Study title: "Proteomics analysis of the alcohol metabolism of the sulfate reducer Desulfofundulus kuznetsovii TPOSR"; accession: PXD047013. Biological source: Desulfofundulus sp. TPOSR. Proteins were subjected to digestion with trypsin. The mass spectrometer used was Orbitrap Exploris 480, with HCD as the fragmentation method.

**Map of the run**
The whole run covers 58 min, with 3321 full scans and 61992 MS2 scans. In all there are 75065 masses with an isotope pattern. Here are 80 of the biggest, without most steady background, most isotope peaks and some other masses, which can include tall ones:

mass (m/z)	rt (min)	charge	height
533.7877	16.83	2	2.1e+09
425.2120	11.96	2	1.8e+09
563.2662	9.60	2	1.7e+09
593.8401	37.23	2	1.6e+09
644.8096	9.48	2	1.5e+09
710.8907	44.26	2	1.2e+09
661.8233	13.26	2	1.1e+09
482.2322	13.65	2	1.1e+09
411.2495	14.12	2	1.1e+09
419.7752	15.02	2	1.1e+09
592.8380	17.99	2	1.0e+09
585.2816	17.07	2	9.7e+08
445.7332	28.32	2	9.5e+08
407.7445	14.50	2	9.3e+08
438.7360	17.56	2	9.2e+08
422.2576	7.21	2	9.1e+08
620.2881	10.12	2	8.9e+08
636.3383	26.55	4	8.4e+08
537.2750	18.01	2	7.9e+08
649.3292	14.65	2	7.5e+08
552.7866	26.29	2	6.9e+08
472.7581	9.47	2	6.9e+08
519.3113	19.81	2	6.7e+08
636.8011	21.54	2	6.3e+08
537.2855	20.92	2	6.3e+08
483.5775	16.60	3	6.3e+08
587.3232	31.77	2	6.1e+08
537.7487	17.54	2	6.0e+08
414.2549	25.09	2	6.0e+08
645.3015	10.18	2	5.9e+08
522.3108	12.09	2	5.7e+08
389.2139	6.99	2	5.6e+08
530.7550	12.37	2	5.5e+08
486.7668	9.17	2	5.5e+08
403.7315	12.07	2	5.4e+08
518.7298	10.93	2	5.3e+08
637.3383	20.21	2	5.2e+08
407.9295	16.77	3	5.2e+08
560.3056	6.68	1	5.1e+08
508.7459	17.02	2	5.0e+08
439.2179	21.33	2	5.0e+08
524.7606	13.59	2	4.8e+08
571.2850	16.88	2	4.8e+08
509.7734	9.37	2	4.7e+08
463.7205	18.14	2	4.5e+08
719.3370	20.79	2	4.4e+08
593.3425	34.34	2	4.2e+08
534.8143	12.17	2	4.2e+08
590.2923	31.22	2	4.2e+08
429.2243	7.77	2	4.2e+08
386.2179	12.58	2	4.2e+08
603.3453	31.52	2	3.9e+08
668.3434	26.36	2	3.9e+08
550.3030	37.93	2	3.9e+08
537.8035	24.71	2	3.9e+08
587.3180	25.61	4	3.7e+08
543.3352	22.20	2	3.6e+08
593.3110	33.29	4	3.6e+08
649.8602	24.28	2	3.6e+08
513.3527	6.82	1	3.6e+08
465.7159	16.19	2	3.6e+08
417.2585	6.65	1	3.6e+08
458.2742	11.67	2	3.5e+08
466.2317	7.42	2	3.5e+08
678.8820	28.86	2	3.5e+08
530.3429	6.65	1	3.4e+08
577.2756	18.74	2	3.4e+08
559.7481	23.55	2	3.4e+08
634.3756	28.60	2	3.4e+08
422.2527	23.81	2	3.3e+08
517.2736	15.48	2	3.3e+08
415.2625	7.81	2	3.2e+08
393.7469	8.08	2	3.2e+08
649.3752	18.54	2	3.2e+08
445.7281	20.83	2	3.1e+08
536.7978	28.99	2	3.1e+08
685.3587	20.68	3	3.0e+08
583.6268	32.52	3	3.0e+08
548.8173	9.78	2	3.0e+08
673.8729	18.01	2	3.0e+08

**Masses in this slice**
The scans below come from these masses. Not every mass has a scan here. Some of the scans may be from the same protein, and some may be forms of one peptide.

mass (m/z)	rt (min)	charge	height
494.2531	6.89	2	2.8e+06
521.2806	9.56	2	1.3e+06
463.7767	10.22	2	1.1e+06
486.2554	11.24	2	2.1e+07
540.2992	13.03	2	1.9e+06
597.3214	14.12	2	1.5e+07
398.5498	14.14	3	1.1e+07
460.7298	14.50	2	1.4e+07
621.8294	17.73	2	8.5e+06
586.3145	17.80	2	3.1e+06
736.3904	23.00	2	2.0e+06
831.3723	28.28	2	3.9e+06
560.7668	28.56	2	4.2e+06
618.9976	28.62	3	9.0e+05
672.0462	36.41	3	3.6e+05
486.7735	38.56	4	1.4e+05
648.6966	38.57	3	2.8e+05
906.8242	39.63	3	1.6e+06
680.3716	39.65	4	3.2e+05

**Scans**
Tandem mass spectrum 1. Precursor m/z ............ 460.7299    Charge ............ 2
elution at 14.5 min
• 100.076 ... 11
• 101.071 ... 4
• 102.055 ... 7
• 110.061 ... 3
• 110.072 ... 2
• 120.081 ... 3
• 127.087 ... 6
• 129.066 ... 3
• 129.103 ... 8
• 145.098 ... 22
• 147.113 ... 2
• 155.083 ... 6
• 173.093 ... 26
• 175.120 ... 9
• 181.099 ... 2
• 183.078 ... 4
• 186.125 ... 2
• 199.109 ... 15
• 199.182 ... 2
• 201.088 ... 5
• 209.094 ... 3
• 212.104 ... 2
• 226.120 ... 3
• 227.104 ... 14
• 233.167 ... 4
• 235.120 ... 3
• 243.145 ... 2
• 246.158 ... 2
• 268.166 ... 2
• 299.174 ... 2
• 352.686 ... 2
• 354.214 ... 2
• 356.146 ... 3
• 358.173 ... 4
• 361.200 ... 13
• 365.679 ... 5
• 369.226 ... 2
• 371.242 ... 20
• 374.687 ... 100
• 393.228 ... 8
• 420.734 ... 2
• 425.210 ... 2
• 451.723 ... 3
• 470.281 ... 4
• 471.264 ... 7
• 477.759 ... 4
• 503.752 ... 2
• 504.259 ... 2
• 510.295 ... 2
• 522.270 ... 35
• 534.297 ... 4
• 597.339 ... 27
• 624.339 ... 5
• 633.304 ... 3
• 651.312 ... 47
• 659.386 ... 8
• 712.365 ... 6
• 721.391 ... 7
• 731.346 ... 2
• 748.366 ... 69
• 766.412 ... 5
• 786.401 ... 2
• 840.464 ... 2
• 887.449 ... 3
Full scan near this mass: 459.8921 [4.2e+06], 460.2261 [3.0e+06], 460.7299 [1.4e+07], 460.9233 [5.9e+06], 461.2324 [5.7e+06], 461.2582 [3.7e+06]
Fragment annotation: 175.120 y1 +R, 246.158 y2 +A, 393.228 y3 +F, 522.270 y4 +E, 651.312 y5 +E, 748.366 y6 +P, 374.687 y6^2+, 425.210 y7^2+ +T, 173.093 b2 +AT, 504.259 y4-H2O, 633.304 y5-H2O, 731.346 y6-NH3, 365.679 y6-H2O^2+, 155.083 b2-H2O, 145.098 a2, 451.723 precursor-H2O^2+, 181.099 internal-TP-H2O, 199.109 internal-TP, 209.094 internal-PE-H2O, 227.104 internal-PE, 356.146 internal-PEE, 102.055 E immonium, 120.081 F immonium
Top candidate: ATPEEFAR
Match confidence: very high, 99%
Close rivals: none close
From: 2-isopropylmalate synthase (leuA, A0A1M6E579, Desulfofundulus thermosubterraneus)

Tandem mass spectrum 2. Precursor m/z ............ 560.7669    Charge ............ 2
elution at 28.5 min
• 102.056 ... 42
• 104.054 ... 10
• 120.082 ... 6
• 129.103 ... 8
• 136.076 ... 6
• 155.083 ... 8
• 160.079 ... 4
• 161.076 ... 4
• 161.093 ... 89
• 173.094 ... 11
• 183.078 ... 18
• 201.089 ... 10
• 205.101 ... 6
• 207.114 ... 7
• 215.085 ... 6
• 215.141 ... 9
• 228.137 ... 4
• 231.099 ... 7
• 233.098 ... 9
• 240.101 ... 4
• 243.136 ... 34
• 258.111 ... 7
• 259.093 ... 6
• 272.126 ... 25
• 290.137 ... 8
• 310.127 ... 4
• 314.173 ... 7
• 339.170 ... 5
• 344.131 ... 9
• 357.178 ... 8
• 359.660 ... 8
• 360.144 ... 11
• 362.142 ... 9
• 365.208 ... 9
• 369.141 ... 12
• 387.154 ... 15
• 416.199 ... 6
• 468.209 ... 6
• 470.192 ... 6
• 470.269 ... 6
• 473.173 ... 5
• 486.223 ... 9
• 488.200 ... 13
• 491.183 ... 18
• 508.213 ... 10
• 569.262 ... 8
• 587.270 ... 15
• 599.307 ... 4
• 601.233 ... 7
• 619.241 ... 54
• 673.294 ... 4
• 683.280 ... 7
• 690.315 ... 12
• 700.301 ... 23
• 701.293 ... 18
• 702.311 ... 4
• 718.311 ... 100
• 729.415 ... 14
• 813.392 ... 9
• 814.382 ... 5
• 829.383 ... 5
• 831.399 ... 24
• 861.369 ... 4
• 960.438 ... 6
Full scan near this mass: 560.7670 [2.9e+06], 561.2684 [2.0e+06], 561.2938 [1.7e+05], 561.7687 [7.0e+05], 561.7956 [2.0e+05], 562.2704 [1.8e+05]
Fragment annotation: 161.093 y2 +AA, 290.137 y3 +E, 233.098 b2 +MT, 362.142 b3 +E, 491.183 b4 +E, 619.241 b5 +Q, 718.311 b6 +V, 831.399 b7 +I, 960.438 b8 +E, 272.126 y3-H2O, 215.085 b2-H2O, 344.131 b3-H2O, 473.173 b4-H2O, 601.233 b5-H2O, 700.301 b6-H2O, 701.293 b6-NH3, 813.392 b7-H2O, 814.382 b7-NH3, 205.101 a2, 690.315 a6, 173.094 internal-EA-CO, 183.078 internal-EA-H2O, 201.089 internal-EA, 215.141 internal-IE-CO, 228.137 internal-QV, 231.099 internal-TE, 240.101 internal-EQ-H2O, 243.136 internal-IE, 258.111 internal-EQ, 259.093 internal-EE, 314.173 internal-IEA, 339.170 internal-EQV-H2O, 357.178 internal-EQV, 360.144 internal-TEE, 369.141 internal-EEQ-H2O, 387.154 internal-EEQ, 486.223 internal-EEQV, 488.200 internal-TEEQ, 102.056 E immonium, 104.054 M immonium
Top candidate: MTEEQVIEAA
Match confidence: very high, 99%
Close rivals: none close
From: 2-isopropylmalate synthase (leuA, A0A1M6E579, Desulfofundulus thermosubterraneus)

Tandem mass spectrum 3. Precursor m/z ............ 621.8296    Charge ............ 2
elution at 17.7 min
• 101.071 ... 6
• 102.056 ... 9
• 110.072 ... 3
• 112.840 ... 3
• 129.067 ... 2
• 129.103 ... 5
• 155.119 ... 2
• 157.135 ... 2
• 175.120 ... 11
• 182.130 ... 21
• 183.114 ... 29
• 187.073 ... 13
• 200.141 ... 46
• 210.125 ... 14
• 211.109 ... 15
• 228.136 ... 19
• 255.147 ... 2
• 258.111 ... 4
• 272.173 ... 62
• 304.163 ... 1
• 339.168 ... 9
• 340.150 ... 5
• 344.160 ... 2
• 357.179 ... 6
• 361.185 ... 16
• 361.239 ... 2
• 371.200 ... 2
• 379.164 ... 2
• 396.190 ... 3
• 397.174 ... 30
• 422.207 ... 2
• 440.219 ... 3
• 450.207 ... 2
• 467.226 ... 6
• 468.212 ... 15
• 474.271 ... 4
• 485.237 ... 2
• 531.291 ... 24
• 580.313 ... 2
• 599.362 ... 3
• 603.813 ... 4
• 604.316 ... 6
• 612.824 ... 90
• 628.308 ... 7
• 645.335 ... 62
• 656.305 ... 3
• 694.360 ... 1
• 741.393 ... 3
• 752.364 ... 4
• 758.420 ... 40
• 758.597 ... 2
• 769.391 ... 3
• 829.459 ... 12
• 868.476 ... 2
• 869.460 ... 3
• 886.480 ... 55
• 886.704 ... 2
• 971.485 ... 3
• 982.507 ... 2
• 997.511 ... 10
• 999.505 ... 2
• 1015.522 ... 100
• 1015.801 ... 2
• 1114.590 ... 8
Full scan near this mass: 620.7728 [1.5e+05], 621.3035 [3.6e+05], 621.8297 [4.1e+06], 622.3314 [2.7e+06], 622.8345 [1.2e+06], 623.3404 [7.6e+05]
Fragment annotation: 175.120 y1 +R, 304.163 y2 +E, 361.185 y3 +G, 474.271 y4 +I, 531.291 y5 +G, 645.335 y6 +N, 758.420 y7 +I, 829.459 y8 +A, 886.480 y9 +G, 1015.522 y10 +E, 1114.590 y11 +V, 228.136 b2 +QV, 357.179 b3 +E, 485.237 b5 +GA, 769.391 b8 +ING, 344.160 y3-NH3, 628.308 y6-NH3, 741.393 y7-NH3, 371.200 y7-NH3^2+, 868.476 y9-H2O, 869.460 y9-NH3, 997.511 y10-H2O, 210.125 b2-H2O, 211.109 b2-NH3, 339.168 b3-H2O, 340.150 b3-NH3, 396.190 b4-H2O, 397.174 b4-NH3, 467.226 b5-H2O, 468.212 b5-NH3, 580.313 b6-H2O, 694.360 b7-H2O, 752.364 b8-NH3, 101.071 a1, 200.141 a2, 612.824 precursor-H2O^2+, 129.067 internal-GA, 187.073 internal-EG, 258.111 internal-EGA, 102.056 E immonium
Top candidate: QVEGAINGIGER
Match confidence: very high, 99%
Close rivals: none close
From: 2-isopropylmalate synthase (leuA, A0A1M6E579, Desulfofundulus thermosubterraneus)

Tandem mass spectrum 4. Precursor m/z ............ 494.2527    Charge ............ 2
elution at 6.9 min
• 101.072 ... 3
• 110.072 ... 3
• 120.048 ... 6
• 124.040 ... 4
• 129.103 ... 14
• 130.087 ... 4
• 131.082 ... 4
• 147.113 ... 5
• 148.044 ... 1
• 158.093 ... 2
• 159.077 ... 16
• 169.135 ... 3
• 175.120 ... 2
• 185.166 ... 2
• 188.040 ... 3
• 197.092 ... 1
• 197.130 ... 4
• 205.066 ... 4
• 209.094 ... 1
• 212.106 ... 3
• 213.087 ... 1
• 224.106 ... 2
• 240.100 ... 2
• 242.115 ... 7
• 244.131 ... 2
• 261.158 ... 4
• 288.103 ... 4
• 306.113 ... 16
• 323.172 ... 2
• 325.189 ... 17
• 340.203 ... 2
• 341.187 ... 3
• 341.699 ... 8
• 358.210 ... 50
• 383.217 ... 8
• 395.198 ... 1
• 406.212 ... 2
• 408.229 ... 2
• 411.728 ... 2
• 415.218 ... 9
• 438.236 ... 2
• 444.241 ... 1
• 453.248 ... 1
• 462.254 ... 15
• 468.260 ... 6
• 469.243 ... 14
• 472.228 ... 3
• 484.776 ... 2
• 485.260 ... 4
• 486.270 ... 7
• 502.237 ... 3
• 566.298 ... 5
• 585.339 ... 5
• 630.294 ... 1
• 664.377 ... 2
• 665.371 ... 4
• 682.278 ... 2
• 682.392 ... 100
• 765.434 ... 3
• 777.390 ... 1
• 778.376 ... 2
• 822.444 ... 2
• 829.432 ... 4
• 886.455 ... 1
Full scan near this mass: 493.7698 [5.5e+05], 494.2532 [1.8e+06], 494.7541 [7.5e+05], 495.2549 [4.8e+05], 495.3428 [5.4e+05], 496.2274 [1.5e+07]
Fragment annotation: 147.113 y1 +K, 261.158 y2 +N, 358.210 y3 +P, 486.270 y4 +Q, 585.339 y5 +V, 682.392 y6 +P, 341.699 y6^2+, 829.432 y7 +M[+15.9949], 415.218 y7^2+, 886.455 y8 +G, 159.077 b2 +TG, 306.113 b3 +M[+15.9949], 502.237 b5 +PV, 630.294 b6 +Q, 129.103 y1-H2O, 130.087 y1-NH3, 244.131 y2-NH3, 340.203 y3-H2O, 341.187 y3-NH3, 468.260 y4-H2O, 469.243 y4-NH3, 665.371 y6-NH3, 765.434 y7-CH4SO, 383.217 y7-CH4SO^2+, 242.115 b3-CH4SO, 288.103 b3-H2O, 438.236 b5-CH4SO, 566.298 b6-CH4SO, 777.390 b8-CH4SO, 131.082 a2, 462.254 precursor-CH4SO^2+, 169.135 internal-PV-CO, 197.130 internal-PV, 205.066 internal-GM[+15.9949], 212.106 internal-PN, 325.189 internal-PVQ, 472.228 internal-M[+15.9949]PVQ, 101.072 Q immonium
Top candidate: TGM[+15.9949]PVQPNK
Match confidence: very high, 99%
Close rivals: none close
From: 2-isopropylmalate synthase (leuA, A0A1M6E579, Desulfofundulus thermosubterraneus)

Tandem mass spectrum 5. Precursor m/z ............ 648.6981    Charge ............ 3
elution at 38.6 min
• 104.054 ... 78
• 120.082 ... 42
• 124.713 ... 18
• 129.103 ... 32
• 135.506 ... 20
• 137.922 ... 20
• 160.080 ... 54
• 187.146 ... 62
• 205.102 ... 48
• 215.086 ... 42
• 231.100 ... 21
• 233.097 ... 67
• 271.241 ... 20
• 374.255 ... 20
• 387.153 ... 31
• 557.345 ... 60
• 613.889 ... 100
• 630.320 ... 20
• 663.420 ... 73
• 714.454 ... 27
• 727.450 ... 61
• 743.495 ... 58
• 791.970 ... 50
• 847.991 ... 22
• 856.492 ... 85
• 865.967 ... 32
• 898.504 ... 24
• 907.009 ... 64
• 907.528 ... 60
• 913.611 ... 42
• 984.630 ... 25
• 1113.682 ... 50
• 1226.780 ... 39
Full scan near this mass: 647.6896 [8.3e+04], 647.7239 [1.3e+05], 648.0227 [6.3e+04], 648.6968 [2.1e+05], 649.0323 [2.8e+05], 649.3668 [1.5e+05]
Fragment annotation: 374.255 y3 +RAK, 743.495 y7, 913.611 y9 +AV, 984.630 y10 +A, 1113.682 y11 +E, 557.345 y11^2+, 1226.780 y12 +I, 613.889 y12^2+, 663.420 y13^2+ +V, 727.450 y14^2+ +Q, 791.970 y15^2+ +E, 129.103 y1-H2O, 104.054 M immonium
Top candidate: M[+15.9949]DPEQVIEAAVAAVKRAK selected as M+2
Match confidence: high, 85%
Close rivals: none close
From: a variant or close relative of 2-isopropylmalate synthase (leuA, A0A1M6E579, Desulfofundulus thermosubterraneus)

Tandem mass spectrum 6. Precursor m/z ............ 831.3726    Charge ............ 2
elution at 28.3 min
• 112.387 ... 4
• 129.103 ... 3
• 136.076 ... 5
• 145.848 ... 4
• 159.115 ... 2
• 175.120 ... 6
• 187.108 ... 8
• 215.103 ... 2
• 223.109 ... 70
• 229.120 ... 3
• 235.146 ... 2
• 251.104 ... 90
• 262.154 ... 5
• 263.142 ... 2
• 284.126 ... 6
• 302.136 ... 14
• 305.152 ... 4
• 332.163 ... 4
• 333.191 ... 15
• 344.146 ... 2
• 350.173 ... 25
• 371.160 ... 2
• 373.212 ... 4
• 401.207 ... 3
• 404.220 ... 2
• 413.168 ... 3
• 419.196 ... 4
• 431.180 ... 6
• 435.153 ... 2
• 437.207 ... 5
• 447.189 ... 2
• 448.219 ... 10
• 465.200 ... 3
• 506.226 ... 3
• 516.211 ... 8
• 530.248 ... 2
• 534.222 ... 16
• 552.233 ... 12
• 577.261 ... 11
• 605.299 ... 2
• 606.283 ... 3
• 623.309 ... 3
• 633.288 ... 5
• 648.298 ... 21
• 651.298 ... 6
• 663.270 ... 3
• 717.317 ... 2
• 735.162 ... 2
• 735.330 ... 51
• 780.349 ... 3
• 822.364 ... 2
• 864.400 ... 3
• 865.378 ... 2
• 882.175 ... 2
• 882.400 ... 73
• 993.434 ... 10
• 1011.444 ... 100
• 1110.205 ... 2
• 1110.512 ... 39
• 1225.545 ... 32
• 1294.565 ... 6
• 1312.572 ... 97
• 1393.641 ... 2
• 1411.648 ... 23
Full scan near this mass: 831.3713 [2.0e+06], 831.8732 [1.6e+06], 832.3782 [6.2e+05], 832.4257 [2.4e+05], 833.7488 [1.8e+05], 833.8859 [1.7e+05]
Fragment annotation: 175.120 y1 +R, 262.154 y2 +S, 333.191 y3 +A, 448.219 y4 +D, 577.261 y5 +E, 648.298 y6 +A, 735.330 y7 +S, 882.400 y8 +F, 1011.444 y9 +E, 506.226 y9^2+, 1110.512 y10 +V, 1225.545 y11 +D, 1312.572 y12 +S, 1411.648 y13 +V, 251.104 b2 +SY, 350.173 b3 +V, 437.207 b4 +S, 552.233 b5 +D, 651.298 b6 +V, 780.349 b7 +E, 717.317 y7-H2O, 865.378 y8-NH3, 993.434 y9-H2O, 1294.565 y12-H2O, 1393.641 y13-H2O, 332.163 b3-H2O, 419.196 b4-H2O, 534.222 b5-H2O, 633.288 b6-H2O, 223.109 a2, 623.309 a6, 822.364 precursor-H2O^2+, 159.115 internal-VS-CO, 187.108 internal-VS, 215.103 internal-DV, 229.120 internal-VE, 235.146 internal-YV-CO, 263.142 internal-YV, 284.126 internal-VSD-H2O, 302.136 internal-VSD, 344.146 internal-DVE, 401.207 internal-VSDV, 431.180 internal-SDVE, 465.200 internal-YVSD, 136.076 Y immonium
Top candidate: SYVSDVEFSAEDASR
Match confidence: very high, 99%
Close rivals: none close
From: 2-isopropylmalate synthase (leuA, A0A1M6E579, Desulfofundulus thermosubterraneus)

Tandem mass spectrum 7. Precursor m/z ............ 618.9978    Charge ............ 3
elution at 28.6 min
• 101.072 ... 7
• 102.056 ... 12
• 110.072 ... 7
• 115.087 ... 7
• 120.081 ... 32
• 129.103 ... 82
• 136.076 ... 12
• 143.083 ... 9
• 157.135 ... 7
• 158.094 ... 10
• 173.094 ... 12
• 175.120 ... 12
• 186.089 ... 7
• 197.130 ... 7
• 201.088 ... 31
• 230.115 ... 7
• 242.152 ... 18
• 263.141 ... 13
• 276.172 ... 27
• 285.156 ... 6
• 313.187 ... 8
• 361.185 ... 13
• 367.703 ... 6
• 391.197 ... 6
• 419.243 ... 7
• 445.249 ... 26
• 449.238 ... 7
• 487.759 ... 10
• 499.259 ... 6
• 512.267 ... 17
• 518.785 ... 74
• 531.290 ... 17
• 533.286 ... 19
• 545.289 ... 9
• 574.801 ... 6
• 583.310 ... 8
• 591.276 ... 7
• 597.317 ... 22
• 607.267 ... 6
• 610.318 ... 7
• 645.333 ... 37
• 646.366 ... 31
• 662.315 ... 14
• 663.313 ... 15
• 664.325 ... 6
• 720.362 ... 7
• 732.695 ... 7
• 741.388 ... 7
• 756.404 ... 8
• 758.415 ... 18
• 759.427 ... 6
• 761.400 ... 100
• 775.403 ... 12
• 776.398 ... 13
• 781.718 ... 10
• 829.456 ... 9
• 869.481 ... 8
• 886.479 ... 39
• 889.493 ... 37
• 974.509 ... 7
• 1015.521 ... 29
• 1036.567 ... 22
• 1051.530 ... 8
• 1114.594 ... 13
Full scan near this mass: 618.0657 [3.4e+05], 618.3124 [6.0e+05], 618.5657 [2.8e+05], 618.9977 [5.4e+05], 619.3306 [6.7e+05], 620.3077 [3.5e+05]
Against scan 3, the neutral mass is about 612.33 Da heavier. Shared peaks include scan 3's y3, y5, y6, y7, y8, y9, y10 and y11.
Fragment annotation: 175.120 y1 +R, 361.185 y3 +GE, 531.290 y5 +GI, 645.333 y6 +N, 758.415 y7 +I, 829.456 y8 +A, 886.479 y9 +G, 1015.521 y10 +E, 1114.594 y11 +V, 143.083 b2 +AA, 242.152 b3 +V, 313.187 b4 +A, 741.388 b9, 158.094 y1-NH3, 499.259 y10-H2O^2+, 115.087 a2, 230.115 internal-GAT, 285.156 internal-ING, 101.072 Q immonium, 102.056 E immonium
Top candidate: AAVAAGATQVEGAINGIGER
Match confidence: very high, 99%
Close rivals: none close
From: a variant or close relative of 2-isopropylmalate synthase (leuA, A0A1M6E579, Desulfofundulus thermosubterraneus)

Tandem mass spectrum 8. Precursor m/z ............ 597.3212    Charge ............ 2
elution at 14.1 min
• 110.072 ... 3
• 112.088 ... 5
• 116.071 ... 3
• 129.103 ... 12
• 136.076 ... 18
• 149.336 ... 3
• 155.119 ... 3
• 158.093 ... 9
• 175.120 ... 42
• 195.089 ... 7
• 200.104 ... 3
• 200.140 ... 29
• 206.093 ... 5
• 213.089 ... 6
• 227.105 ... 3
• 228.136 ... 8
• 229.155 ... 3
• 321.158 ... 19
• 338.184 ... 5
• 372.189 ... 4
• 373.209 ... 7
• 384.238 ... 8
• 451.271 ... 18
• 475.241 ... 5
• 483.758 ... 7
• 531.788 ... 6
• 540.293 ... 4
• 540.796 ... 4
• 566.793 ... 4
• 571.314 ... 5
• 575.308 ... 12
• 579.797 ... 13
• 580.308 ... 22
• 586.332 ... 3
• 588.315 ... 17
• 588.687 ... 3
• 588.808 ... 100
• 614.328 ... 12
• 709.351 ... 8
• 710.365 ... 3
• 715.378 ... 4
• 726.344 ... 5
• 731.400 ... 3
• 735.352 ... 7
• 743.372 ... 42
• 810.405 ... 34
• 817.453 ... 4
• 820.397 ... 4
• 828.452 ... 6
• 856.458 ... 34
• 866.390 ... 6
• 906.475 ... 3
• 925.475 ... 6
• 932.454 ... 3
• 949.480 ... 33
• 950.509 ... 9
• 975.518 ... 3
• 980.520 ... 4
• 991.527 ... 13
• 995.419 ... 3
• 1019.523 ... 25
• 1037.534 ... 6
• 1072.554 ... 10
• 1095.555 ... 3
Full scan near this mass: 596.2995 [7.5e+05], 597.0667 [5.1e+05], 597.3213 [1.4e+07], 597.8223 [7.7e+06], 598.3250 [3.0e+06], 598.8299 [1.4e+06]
Fragment annotation: 175.120 y1 +R, 338.184 y2 +Y, 451.271 y3 +I, 580.308 y4 +E, 709.351 y5 +E, 810.405 y6 +T, 483.758 y7^2+ +R, 540.293 y8^2+ +I, 228.136 b2 +NI, 384.238 b3 +R, 614.328 b5 +TE, 743.372 b6 +E, 372.189 b6^2+, 856.458 b7 +I, 1019.523 b8 +Y, 158.093 y1-NH3, 321.158 y2-NH3, 949.480 y7-NH3, 475.241 y7-NH3^2+, 531.788 y8-NH3^2+, 726.344 b6-NH3, 200.140 a2, 586.332 a5, 715.378 a6, 991.527 a8, 588.315 precursor-H2O^2+, 588.808 precursor-NH3^2+, 112.088 R-NH3 immonium, 136.076 Y immonium, 540.796 y8^2+ M+1
Top candidate: NIRTEEIYR
Match confidence: very high, 99%
Close rivals: none close
From: 2-isopropylmalate synthase (leuA, A0A1M6E579, Desulfofundulus thermosubterraneus)

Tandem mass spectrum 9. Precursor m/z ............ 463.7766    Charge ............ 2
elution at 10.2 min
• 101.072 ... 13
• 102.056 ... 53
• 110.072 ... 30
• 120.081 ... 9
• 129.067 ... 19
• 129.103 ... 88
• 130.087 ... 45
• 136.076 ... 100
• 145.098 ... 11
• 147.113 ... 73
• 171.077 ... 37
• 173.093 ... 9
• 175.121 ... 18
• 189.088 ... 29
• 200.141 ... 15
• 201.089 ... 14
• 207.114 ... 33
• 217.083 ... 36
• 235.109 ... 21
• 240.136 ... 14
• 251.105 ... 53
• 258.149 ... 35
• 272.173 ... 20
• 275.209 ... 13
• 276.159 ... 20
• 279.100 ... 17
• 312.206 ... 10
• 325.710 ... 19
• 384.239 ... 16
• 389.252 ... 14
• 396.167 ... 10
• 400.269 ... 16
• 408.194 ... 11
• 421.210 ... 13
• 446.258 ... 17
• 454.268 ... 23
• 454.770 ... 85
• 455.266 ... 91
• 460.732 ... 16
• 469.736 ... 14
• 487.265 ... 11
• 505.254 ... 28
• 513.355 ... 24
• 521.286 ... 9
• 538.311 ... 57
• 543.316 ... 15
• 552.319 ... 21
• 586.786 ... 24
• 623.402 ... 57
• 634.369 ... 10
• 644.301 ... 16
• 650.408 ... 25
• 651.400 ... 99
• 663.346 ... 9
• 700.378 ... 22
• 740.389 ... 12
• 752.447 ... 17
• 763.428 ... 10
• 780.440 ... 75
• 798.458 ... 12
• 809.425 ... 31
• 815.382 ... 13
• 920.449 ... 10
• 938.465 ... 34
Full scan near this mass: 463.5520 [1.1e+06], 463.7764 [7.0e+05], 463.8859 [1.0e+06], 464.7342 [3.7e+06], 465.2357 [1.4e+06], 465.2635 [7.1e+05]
Fragment annotation: 147.113 y1 +K, 276.159 y2 +E, 446.258 y4 +GI, 543.316 y5 +P, 384.239 b3 +QRV, 538.311 b5 +PG, 651.400 b6 +I, 780.440 b7 +E, 129.103 y1-H2O, 130.087 y1-NH3, 258.149 y2-H2O, 521.286 b5-NH3, 634.369 b6-NH3, 101.072 a1, 623.402 a6, 752.447 a7, 454.770 precursor-H2O^2+, 455.266 precursor-NH3^2+, 102.056 E immonium
Top candidate: QRVPGIEK
Match confidence: moderate, 80%
Close rivals: none close
From: 2-isopropylmalate synthase (leuA, A0A1M6E579, Desulfofundulus thermosubterraneus), if the peptide is right

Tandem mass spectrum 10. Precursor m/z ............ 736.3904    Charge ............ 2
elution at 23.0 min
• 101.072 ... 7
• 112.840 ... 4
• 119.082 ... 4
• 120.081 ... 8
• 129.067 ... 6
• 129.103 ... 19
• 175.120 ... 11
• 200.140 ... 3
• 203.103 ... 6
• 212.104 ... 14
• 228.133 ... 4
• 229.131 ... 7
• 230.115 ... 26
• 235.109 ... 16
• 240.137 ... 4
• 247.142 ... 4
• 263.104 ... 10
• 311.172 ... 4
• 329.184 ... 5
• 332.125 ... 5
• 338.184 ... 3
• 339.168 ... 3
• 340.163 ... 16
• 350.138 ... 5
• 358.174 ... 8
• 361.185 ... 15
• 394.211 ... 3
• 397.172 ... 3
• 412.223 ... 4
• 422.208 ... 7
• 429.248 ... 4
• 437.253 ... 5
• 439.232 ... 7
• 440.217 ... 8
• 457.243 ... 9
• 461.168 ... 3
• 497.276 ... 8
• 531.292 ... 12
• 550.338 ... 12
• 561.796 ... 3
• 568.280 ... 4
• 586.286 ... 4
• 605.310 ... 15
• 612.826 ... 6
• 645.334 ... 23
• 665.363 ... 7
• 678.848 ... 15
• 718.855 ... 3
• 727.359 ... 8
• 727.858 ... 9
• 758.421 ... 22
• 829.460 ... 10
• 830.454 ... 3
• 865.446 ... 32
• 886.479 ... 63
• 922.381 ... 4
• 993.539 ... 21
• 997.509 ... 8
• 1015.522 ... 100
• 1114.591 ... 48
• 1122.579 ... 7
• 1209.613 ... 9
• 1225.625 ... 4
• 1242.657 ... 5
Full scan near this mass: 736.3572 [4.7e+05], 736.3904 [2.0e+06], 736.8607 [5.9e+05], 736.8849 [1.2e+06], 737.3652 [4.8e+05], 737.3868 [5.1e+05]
Compared with scan 3, this peptide measures about 229.12 Da heavier. The peaks in common include scan 3's y3, y5, y6, y7, y8, y9, y10 and y11. Shifted by that mass: that scan's b3 to 586.286 (b6 here).
Fragment annotation: 175.120 y1 +R, 361.185 y3 +GE, 531.292 y5 +GI, 645.334 y6 +N, 758.421 y7 +I, 829.460 y8 +A, 886.479 y9 +G, 1015.522 y10 +E, 1114.591 y11 +V, 1242.657 y12 +Q, 129.067 b2 +GA, 230.115 b3 +T, 358.174 b4 +Q, 457.243 b5 +V, 586.286 b6 +E, 997.509 y10-H2O, 1225.625 y12-NH3, 612.826 y12-H2O^2+, 212.104 b3-H2O, 340.163 b4-H2O, 439.232 b5-H2O, 440.217 b5-NH3, 568.280 b6-H2O, 101.072 a2, 429.248 a5, 200.140 internal-QV-CO, 228.133 internal-QV, 311.172 internal-TQV-H2O, 329.184 internal-TQV
Top candidate: GATQVEGAINGIGER
Match confidence: high, 90%
Close rivals: none close
From: a variant or close relative of 2-isopropylmalate synthase (leuA, A0A1M6E579, Desulfofundulus thermosubterraneus)

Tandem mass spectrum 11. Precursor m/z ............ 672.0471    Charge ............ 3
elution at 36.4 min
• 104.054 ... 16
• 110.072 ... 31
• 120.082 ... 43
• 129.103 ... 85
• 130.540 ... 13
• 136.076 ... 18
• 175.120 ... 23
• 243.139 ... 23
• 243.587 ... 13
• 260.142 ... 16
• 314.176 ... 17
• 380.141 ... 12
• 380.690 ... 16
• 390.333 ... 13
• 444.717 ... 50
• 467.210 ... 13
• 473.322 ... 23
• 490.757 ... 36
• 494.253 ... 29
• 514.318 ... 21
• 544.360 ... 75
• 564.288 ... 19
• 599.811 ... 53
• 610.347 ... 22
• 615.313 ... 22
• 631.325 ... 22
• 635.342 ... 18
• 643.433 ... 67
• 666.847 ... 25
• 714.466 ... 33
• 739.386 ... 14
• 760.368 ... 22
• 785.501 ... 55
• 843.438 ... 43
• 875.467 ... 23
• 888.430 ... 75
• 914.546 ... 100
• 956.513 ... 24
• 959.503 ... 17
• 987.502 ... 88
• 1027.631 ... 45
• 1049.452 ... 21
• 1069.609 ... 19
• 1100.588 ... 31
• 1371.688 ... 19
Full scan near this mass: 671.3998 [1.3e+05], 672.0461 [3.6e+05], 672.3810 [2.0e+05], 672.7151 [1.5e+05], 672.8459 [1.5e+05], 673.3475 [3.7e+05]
Fragment annotation: 175.120 y1 +R, 473.322 y4 +AVK, 544.360 y5 +A, 643.433 y6 +V, 714.466 y7 +A, 785.501 y8 +A, 914.546 y9 +E, 1027.631 y10 +I, 514.318 y10^2+, 631.325 b5, 760.368 b6 +E, 380.690 b6^2+, 888.430 b7 +Q, 444.717 b7^2+, 987.502 b8 +V, 494.253 b8^2+, 1100.588 b9 +I, 615.313 b10^2+ +E, 1371.688 b12 +AA, 959.503 a8, 104.054 M immonium
Top candidate: LRMTEEQVIEAAVAAVKR
Match confidence: very high, 99%
Close rivals: none close
From: 2-isopropylmalate synthase (leuA, A0A1M6E579, Desulfofundulus thermosubterraneus)

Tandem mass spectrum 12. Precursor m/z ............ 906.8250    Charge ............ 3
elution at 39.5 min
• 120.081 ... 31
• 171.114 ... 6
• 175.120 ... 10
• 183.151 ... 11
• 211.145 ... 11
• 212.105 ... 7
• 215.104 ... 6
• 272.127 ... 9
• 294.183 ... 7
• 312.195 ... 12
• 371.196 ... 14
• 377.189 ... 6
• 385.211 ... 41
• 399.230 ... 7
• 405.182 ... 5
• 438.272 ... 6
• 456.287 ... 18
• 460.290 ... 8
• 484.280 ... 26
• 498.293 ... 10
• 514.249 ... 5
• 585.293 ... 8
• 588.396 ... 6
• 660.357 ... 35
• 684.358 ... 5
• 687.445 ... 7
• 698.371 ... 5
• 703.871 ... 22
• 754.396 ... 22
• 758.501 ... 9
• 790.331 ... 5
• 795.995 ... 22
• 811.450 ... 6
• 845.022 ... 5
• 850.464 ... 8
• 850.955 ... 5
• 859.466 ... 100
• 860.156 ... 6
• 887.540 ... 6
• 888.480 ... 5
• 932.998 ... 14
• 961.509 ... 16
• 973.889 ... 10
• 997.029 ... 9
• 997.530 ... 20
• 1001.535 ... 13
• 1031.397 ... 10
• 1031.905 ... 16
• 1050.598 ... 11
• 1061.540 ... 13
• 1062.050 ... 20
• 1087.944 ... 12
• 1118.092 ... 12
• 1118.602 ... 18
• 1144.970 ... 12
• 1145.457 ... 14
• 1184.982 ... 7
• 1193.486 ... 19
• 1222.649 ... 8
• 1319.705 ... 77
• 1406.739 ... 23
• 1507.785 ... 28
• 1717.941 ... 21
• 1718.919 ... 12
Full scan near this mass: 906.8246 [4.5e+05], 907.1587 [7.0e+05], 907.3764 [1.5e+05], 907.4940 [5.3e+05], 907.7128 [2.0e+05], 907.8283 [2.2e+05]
Fragment annotation: 175.120 y1 +R, 460.290 y4 +TIA, 887.540 y8, 1050.598 y9 +Y, 1222.649 y11 +GD, 1319.705 y12 +P, 660.357 y12^2+, 1406.739 y13 +S, 703.871 y13^2+, 1507.785 y14 +T, 754.396 y14^2+, 859.466 y16^2+ +PI, 932.998 y17^2+ +F, 961.509 y18^2+ +G, 997.029 y19^2+ +A, 1061.540 y20^2+ +E, 1118.092 y21^2+ +I, 171.114 b2 +LG, 385.211 b4 +VD, 484.280 b5 +V, 1001.535 b10, 850.464 y16-H2O^2+, 850.955 y16-NH3^2+, 456.287 a5, 183.151 internal-PI-CO, 211.145 internal-PI, 215.104 internal-VD, 272.127 internal-GVD, 294.183 internal-PIT-H2O, 312.195 internal-PIT, 371.196 internal-GVDV, 405.182 internal-EAGF, 120.081 F immonium, 997.530 y19^2+ M+1, 1062.050 y20^2+ M+1, 1118.602 y21^2+ M+1
Top candidate: LGVDVIEAGFPITSPGDYEAVKTIAR
Match confidence: very high, 99%
Close rivals: none close
From: 2-isopropylmalate synthase (leuA, A0A1M6E579, Desulfofundulus thermosubterraneus)

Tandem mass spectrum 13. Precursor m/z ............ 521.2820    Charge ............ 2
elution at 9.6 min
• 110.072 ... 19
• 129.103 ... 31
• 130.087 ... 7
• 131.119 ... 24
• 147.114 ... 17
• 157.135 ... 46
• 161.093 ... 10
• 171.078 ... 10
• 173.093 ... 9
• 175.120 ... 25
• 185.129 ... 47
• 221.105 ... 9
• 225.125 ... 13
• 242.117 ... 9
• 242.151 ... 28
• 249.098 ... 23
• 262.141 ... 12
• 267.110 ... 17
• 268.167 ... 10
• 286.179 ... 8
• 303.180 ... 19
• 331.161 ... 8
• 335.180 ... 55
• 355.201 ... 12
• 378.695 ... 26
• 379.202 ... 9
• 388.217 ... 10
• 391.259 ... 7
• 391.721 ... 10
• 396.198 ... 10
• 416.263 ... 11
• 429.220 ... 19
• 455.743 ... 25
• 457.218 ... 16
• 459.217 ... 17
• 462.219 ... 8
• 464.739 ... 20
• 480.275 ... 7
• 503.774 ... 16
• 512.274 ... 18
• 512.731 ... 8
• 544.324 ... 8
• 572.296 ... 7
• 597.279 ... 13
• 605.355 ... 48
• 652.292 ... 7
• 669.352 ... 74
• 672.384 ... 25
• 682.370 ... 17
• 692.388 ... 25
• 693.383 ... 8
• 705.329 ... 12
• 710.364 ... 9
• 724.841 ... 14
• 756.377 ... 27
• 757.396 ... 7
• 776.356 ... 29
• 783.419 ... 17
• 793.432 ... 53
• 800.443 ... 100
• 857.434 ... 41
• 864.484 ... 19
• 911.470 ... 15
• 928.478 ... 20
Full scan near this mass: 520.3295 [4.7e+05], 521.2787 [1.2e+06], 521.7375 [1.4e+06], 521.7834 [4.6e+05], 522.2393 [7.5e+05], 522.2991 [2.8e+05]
Fragment annotation: 175.120 y1 +R, 459.217 y3 +HM[+15.9949], 572.296 y4 +I, 669.352 y5 +P, 335.180 y5^2+, 756.377 y6 +S, 378.695 y6^2+, 857.434 y7 +T, 429.220 y7^2+, 928.478 y8 +A, 464.739 y8^2+, 185.129 b2 +IA, 286.179 b3 +T, 605.355 y5-CH4SO, 303.180 y5-CH4SO^2+, 692.388 y6-CH4SO, 793.432 y7-CH4SO, 268.167 b3-H2O, 355.201 b4-H2O, 157.135 a2, 512.274 precursor-H2O^2+, 110.072 H immonium
Top candidate: IATSPIHM[+15.9949]R
Match confidence: very high, 99%
Close rivals: none close
From: 2-isopropylmalate synthase (leuA, A0A1M6E579, Desulfofundulus thermosubterraneus)

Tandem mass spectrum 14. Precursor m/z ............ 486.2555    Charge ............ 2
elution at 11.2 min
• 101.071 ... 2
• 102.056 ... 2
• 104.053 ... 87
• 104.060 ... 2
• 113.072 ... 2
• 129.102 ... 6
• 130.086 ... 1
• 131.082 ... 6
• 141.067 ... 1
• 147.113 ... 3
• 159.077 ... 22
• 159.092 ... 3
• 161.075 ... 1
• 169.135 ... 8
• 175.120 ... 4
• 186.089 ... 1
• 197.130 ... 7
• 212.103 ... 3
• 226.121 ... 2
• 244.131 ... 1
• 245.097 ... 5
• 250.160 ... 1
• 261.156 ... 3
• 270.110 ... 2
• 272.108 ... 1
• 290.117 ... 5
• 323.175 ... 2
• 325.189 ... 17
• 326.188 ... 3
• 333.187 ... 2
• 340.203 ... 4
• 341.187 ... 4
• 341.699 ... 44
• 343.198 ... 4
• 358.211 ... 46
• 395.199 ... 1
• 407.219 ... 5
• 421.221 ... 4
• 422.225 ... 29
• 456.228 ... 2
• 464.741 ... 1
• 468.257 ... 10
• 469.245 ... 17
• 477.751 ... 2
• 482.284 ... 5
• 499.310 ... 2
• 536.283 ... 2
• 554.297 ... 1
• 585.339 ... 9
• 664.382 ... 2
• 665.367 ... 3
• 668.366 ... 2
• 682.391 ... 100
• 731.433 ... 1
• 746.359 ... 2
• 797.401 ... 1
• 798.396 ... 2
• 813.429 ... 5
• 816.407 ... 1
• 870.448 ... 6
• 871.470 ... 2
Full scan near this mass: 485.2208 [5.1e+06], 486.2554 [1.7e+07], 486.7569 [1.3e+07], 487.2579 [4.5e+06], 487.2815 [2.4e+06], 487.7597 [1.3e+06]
Against scan 4, this peptide measures about 15.99 Da lighter. Shared peaks include that scan's b2, y1, y2, y3, y5, y6 and y6^2+. Moved by the same mass, divided by the ion's charge: scan 4's b3 to 290.117, y7 to 813.429, y7^2+ to 407.219, y8 to 870.448.
Fragment annotation: 147.113 y1 +K, 261.156 y2 +N, 358.211 y3 +P, 585.339 y5 +VQ, 682.391 y6 +P, 341.699 y6^2+, 813.429 y7 +M, 407.219 y7^2+, 870.448 y8 +G, 159.077 b2 +TG, 290.117 b3 +M, 129.102 y1-H2O, 130.086 y1-NH3, 244.131 y2-NH3, 341.187 y3-NH3, 468.257 y4-H2O, 469.245 y4-NH3, 665.367 y6-NH3, 333.187 y6-NH3^2+, 141.067 b2-H2O, 272.108 b3-H2O, 131.082 a2, 169.135 internal-PV-CO, 197.130 internal-PV, 212.103 internal-PN, 226.121 internal-QP, 325.189 internal-PVQ, 456.228 internal-MPVQ, 536.283 internal-PVQPN, 101.071 Q immonium, 104.053 M immonium
Top candidate: TGMPVQPNK
Match confidence: very high, 99%
Close rivals: none close
From: 2-isopropylmalate synthase (leuA, A0A1M6E579, Desulfofundulus thermosubterraneus)

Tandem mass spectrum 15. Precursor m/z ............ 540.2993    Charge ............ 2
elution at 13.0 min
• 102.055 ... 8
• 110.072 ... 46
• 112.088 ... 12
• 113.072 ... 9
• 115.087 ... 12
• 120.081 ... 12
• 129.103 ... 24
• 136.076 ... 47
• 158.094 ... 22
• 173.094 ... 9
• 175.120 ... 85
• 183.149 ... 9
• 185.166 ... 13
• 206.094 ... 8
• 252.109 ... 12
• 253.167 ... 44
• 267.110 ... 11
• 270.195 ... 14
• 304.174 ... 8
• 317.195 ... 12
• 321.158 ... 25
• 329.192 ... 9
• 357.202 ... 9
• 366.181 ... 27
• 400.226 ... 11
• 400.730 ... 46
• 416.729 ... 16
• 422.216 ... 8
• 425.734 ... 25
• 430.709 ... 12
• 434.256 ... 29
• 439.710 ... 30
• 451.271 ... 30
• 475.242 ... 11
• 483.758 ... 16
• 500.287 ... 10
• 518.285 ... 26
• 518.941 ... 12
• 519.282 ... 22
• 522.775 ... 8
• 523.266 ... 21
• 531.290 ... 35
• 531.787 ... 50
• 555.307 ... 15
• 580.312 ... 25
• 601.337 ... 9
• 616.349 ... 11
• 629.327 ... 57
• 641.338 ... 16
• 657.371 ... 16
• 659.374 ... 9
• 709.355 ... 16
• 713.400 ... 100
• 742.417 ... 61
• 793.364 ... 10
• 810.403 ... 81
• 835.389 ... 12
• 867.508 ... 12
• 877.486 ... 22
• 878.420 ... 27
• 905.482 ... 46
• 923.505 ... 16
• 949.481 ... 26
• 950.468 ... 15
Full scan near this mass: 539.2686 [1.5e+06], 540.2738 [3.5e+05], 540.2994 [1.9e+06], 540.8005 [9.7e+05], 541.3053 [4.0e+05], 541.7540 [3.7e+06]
Against scan 8, this peptide measures about 114.04 Da lighter. The peaks in common include that scan's y1, y3, y4, y5, y6 and y7^2+. Moved by the same mass: that scan's b3 to 270.195 (b2 here), b5 to 500.287 (b4 here), b6 to 629.327 (b5 here), b7 to 742.417 (b6 here), b8 to 905.482 (b7 here).
Fragment annotation: 175.120 y1 +R, 451.271 y3 +IY, 580.312 y4 +E, 709.355 y5 +E, 810.403 y6 +T, 483.758 y7^2+ +R, 270.195 b2 +IR, 500.287 b4 +TE, 629.327 b5 +E, 742.417 b6 +I, 905.482 b7 +Y, 158.094 y1-NH3, 321.158 y2-NH3, 949.481 y7-NH3, 475.242 y7-NH3^2+, 253.167 b2-NH3, 601.337 a5, 877.486 a7, 531.290 precursor-H2O^2+, 531.787 precursor-NH3^2+, 102.055 E immonium, 112.088 R-NH3 immonium, 136.076 Y immonium
Top candidate: IRTEEIYR
Match confidence: very high, 99%
Close rivals: none close
From: 2-isopropylmalate synthase (leuA, A0A1M6E579, Desulfofundulus thermosubterraneus)

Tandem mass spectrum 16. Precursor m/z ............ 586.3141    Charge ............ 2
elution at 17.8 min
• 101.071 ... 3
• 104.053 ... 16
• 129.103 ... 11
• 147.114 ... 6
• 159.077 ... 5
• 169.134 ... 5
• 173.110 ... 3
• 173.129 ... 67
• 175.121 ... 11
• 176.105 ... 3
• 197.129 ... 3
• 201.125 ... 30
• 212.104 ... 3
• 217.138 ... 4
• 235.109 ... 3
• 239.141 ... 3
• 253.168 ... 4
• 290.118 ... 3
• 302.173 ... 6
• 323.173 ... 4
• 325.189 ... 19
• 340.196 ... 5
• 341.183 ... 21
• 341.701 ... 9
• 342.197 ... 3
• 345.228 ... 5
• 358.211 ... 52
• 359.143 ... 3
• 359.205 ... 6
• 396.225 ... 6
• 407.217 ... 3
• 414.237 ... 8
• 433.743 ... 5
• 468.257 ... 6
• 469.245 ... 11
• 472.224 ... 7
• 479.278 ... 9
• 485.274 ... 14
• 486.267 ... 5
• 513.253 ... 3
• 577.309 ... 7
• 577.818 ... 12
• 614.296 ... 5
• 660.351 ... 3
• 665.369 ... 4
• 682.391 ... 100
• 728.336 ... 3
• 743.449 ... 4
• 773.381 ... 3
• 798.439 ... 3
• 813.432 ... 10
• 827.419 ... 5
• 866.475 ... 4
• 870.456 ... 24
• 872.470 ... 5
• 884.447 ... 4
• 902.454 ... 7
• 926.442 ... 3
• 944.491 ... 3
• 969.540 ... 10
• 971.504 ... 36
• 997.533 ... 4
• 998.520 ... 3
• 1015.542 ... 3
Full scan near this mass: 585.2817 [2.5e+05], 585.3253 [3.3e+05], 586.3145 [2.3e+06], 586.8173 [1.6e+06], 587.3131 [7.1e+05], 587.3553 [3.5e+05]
Against scan 14, the neutral mass is about 200.12 Da heavier. Recurring here: scan 14's y1, y3, y6, y6^2+, y7, y7^2+ and y8.
Fragment annotation: 147.114 y1 +K, 358.211 y3 +PN, 486.267 y4 +Q, 682.391 y6 +PV, 341.701 y6^2+, 813.432 y7 +M, 407.217 y7^2+, 870.456 y8 +G, 971.504 y9 +T, 201.125 b2 +SL, 302.173 b3 +T, 129.103 y1-H2O, 468.257 y4-H2O, 469.245 y4-NH3, 665.369 y6-NH3, 341.183 b4-H2O, 472.224 b5-H2O, 173.129 a2, 577.309 precursor-H2O^2+, 159.077 internal-TG, 169.134 internal-PV-CO, 197.129 internal-PV, 212.104 internal-PN, 290.118 internal-TGM, 325.189 internal-PVQ, 101.071 Q immonium, 104.053 M immonium
Top candidate: SLTGMPVQPNK
Match confidence: very high, 99%
Close rivals: none close
From: 2-isopropylmalate synthase (leuA, A0A1M6E579, Desulfofundulus thermosubterraneus)

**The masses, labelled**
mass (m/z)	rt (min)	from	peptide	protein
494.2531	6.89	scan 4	TGM[+15.9949]PVQPNK	leuA
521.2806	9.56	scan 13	IATSPIHM[+15.9949]R	leuA
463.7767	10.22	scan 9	QRVPGIEK (uncertain)	leuA, if the peptide is right
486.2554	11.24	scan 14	TGMPVQPNK	leuA
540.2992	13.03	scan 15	IRTEEIYR	leuA
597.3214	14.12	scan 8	NIRTEEIYR	leuA
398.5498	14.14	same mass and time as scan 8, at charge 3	NIRTEEIYR	leuA
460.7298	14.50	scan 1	ATPEEFAR	leuA
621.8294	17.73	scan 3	QVEGAINGIGER	leuA
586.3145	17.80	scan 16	SLTGMPVQPNK	leuA
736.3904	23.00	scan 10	GATQVEGAINGIGER	a variant or close relative of leuA
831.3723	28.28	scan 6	SYVSDVEFSAEDASR	leuA
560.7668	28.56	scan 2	MTEEQVIEAA	leuA
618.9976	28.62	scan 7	AAVAAGATQVEGAINGIGER	a variant or close relative of leuA
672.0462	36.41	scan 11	LRMTEEQVIEAAVAAVKR	leuA
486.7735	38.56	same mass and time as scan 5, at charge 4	M[+15.9949]DPEQVIEAAVAAVKRAK selected as M+2	a variant or close relative of leuA
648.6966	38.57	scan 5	M[+15.9949]DPEQVIEAAVAAVKRAK selected as M+2	a variant or close relative of leuA
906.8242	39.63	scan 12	LGVDVIEAGFPITSPGDYEAVKTIAR	leuA
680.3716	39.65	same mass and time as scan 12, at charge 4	LGVDVIEAGFPITSPGDYEAVKTIAR	leuA

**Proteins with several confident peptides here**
- Scans 1, 2, 3, 4, 5, 6, 7, 8, 10, 11, 12, 13, 14, 15 and 16: 14 peptides of 2-isopropylmalate synthase (leuA, A0A1M6E579, Desulfofundulus thermosubterraneus) or of its close relatives. Scan 9 may belong here too.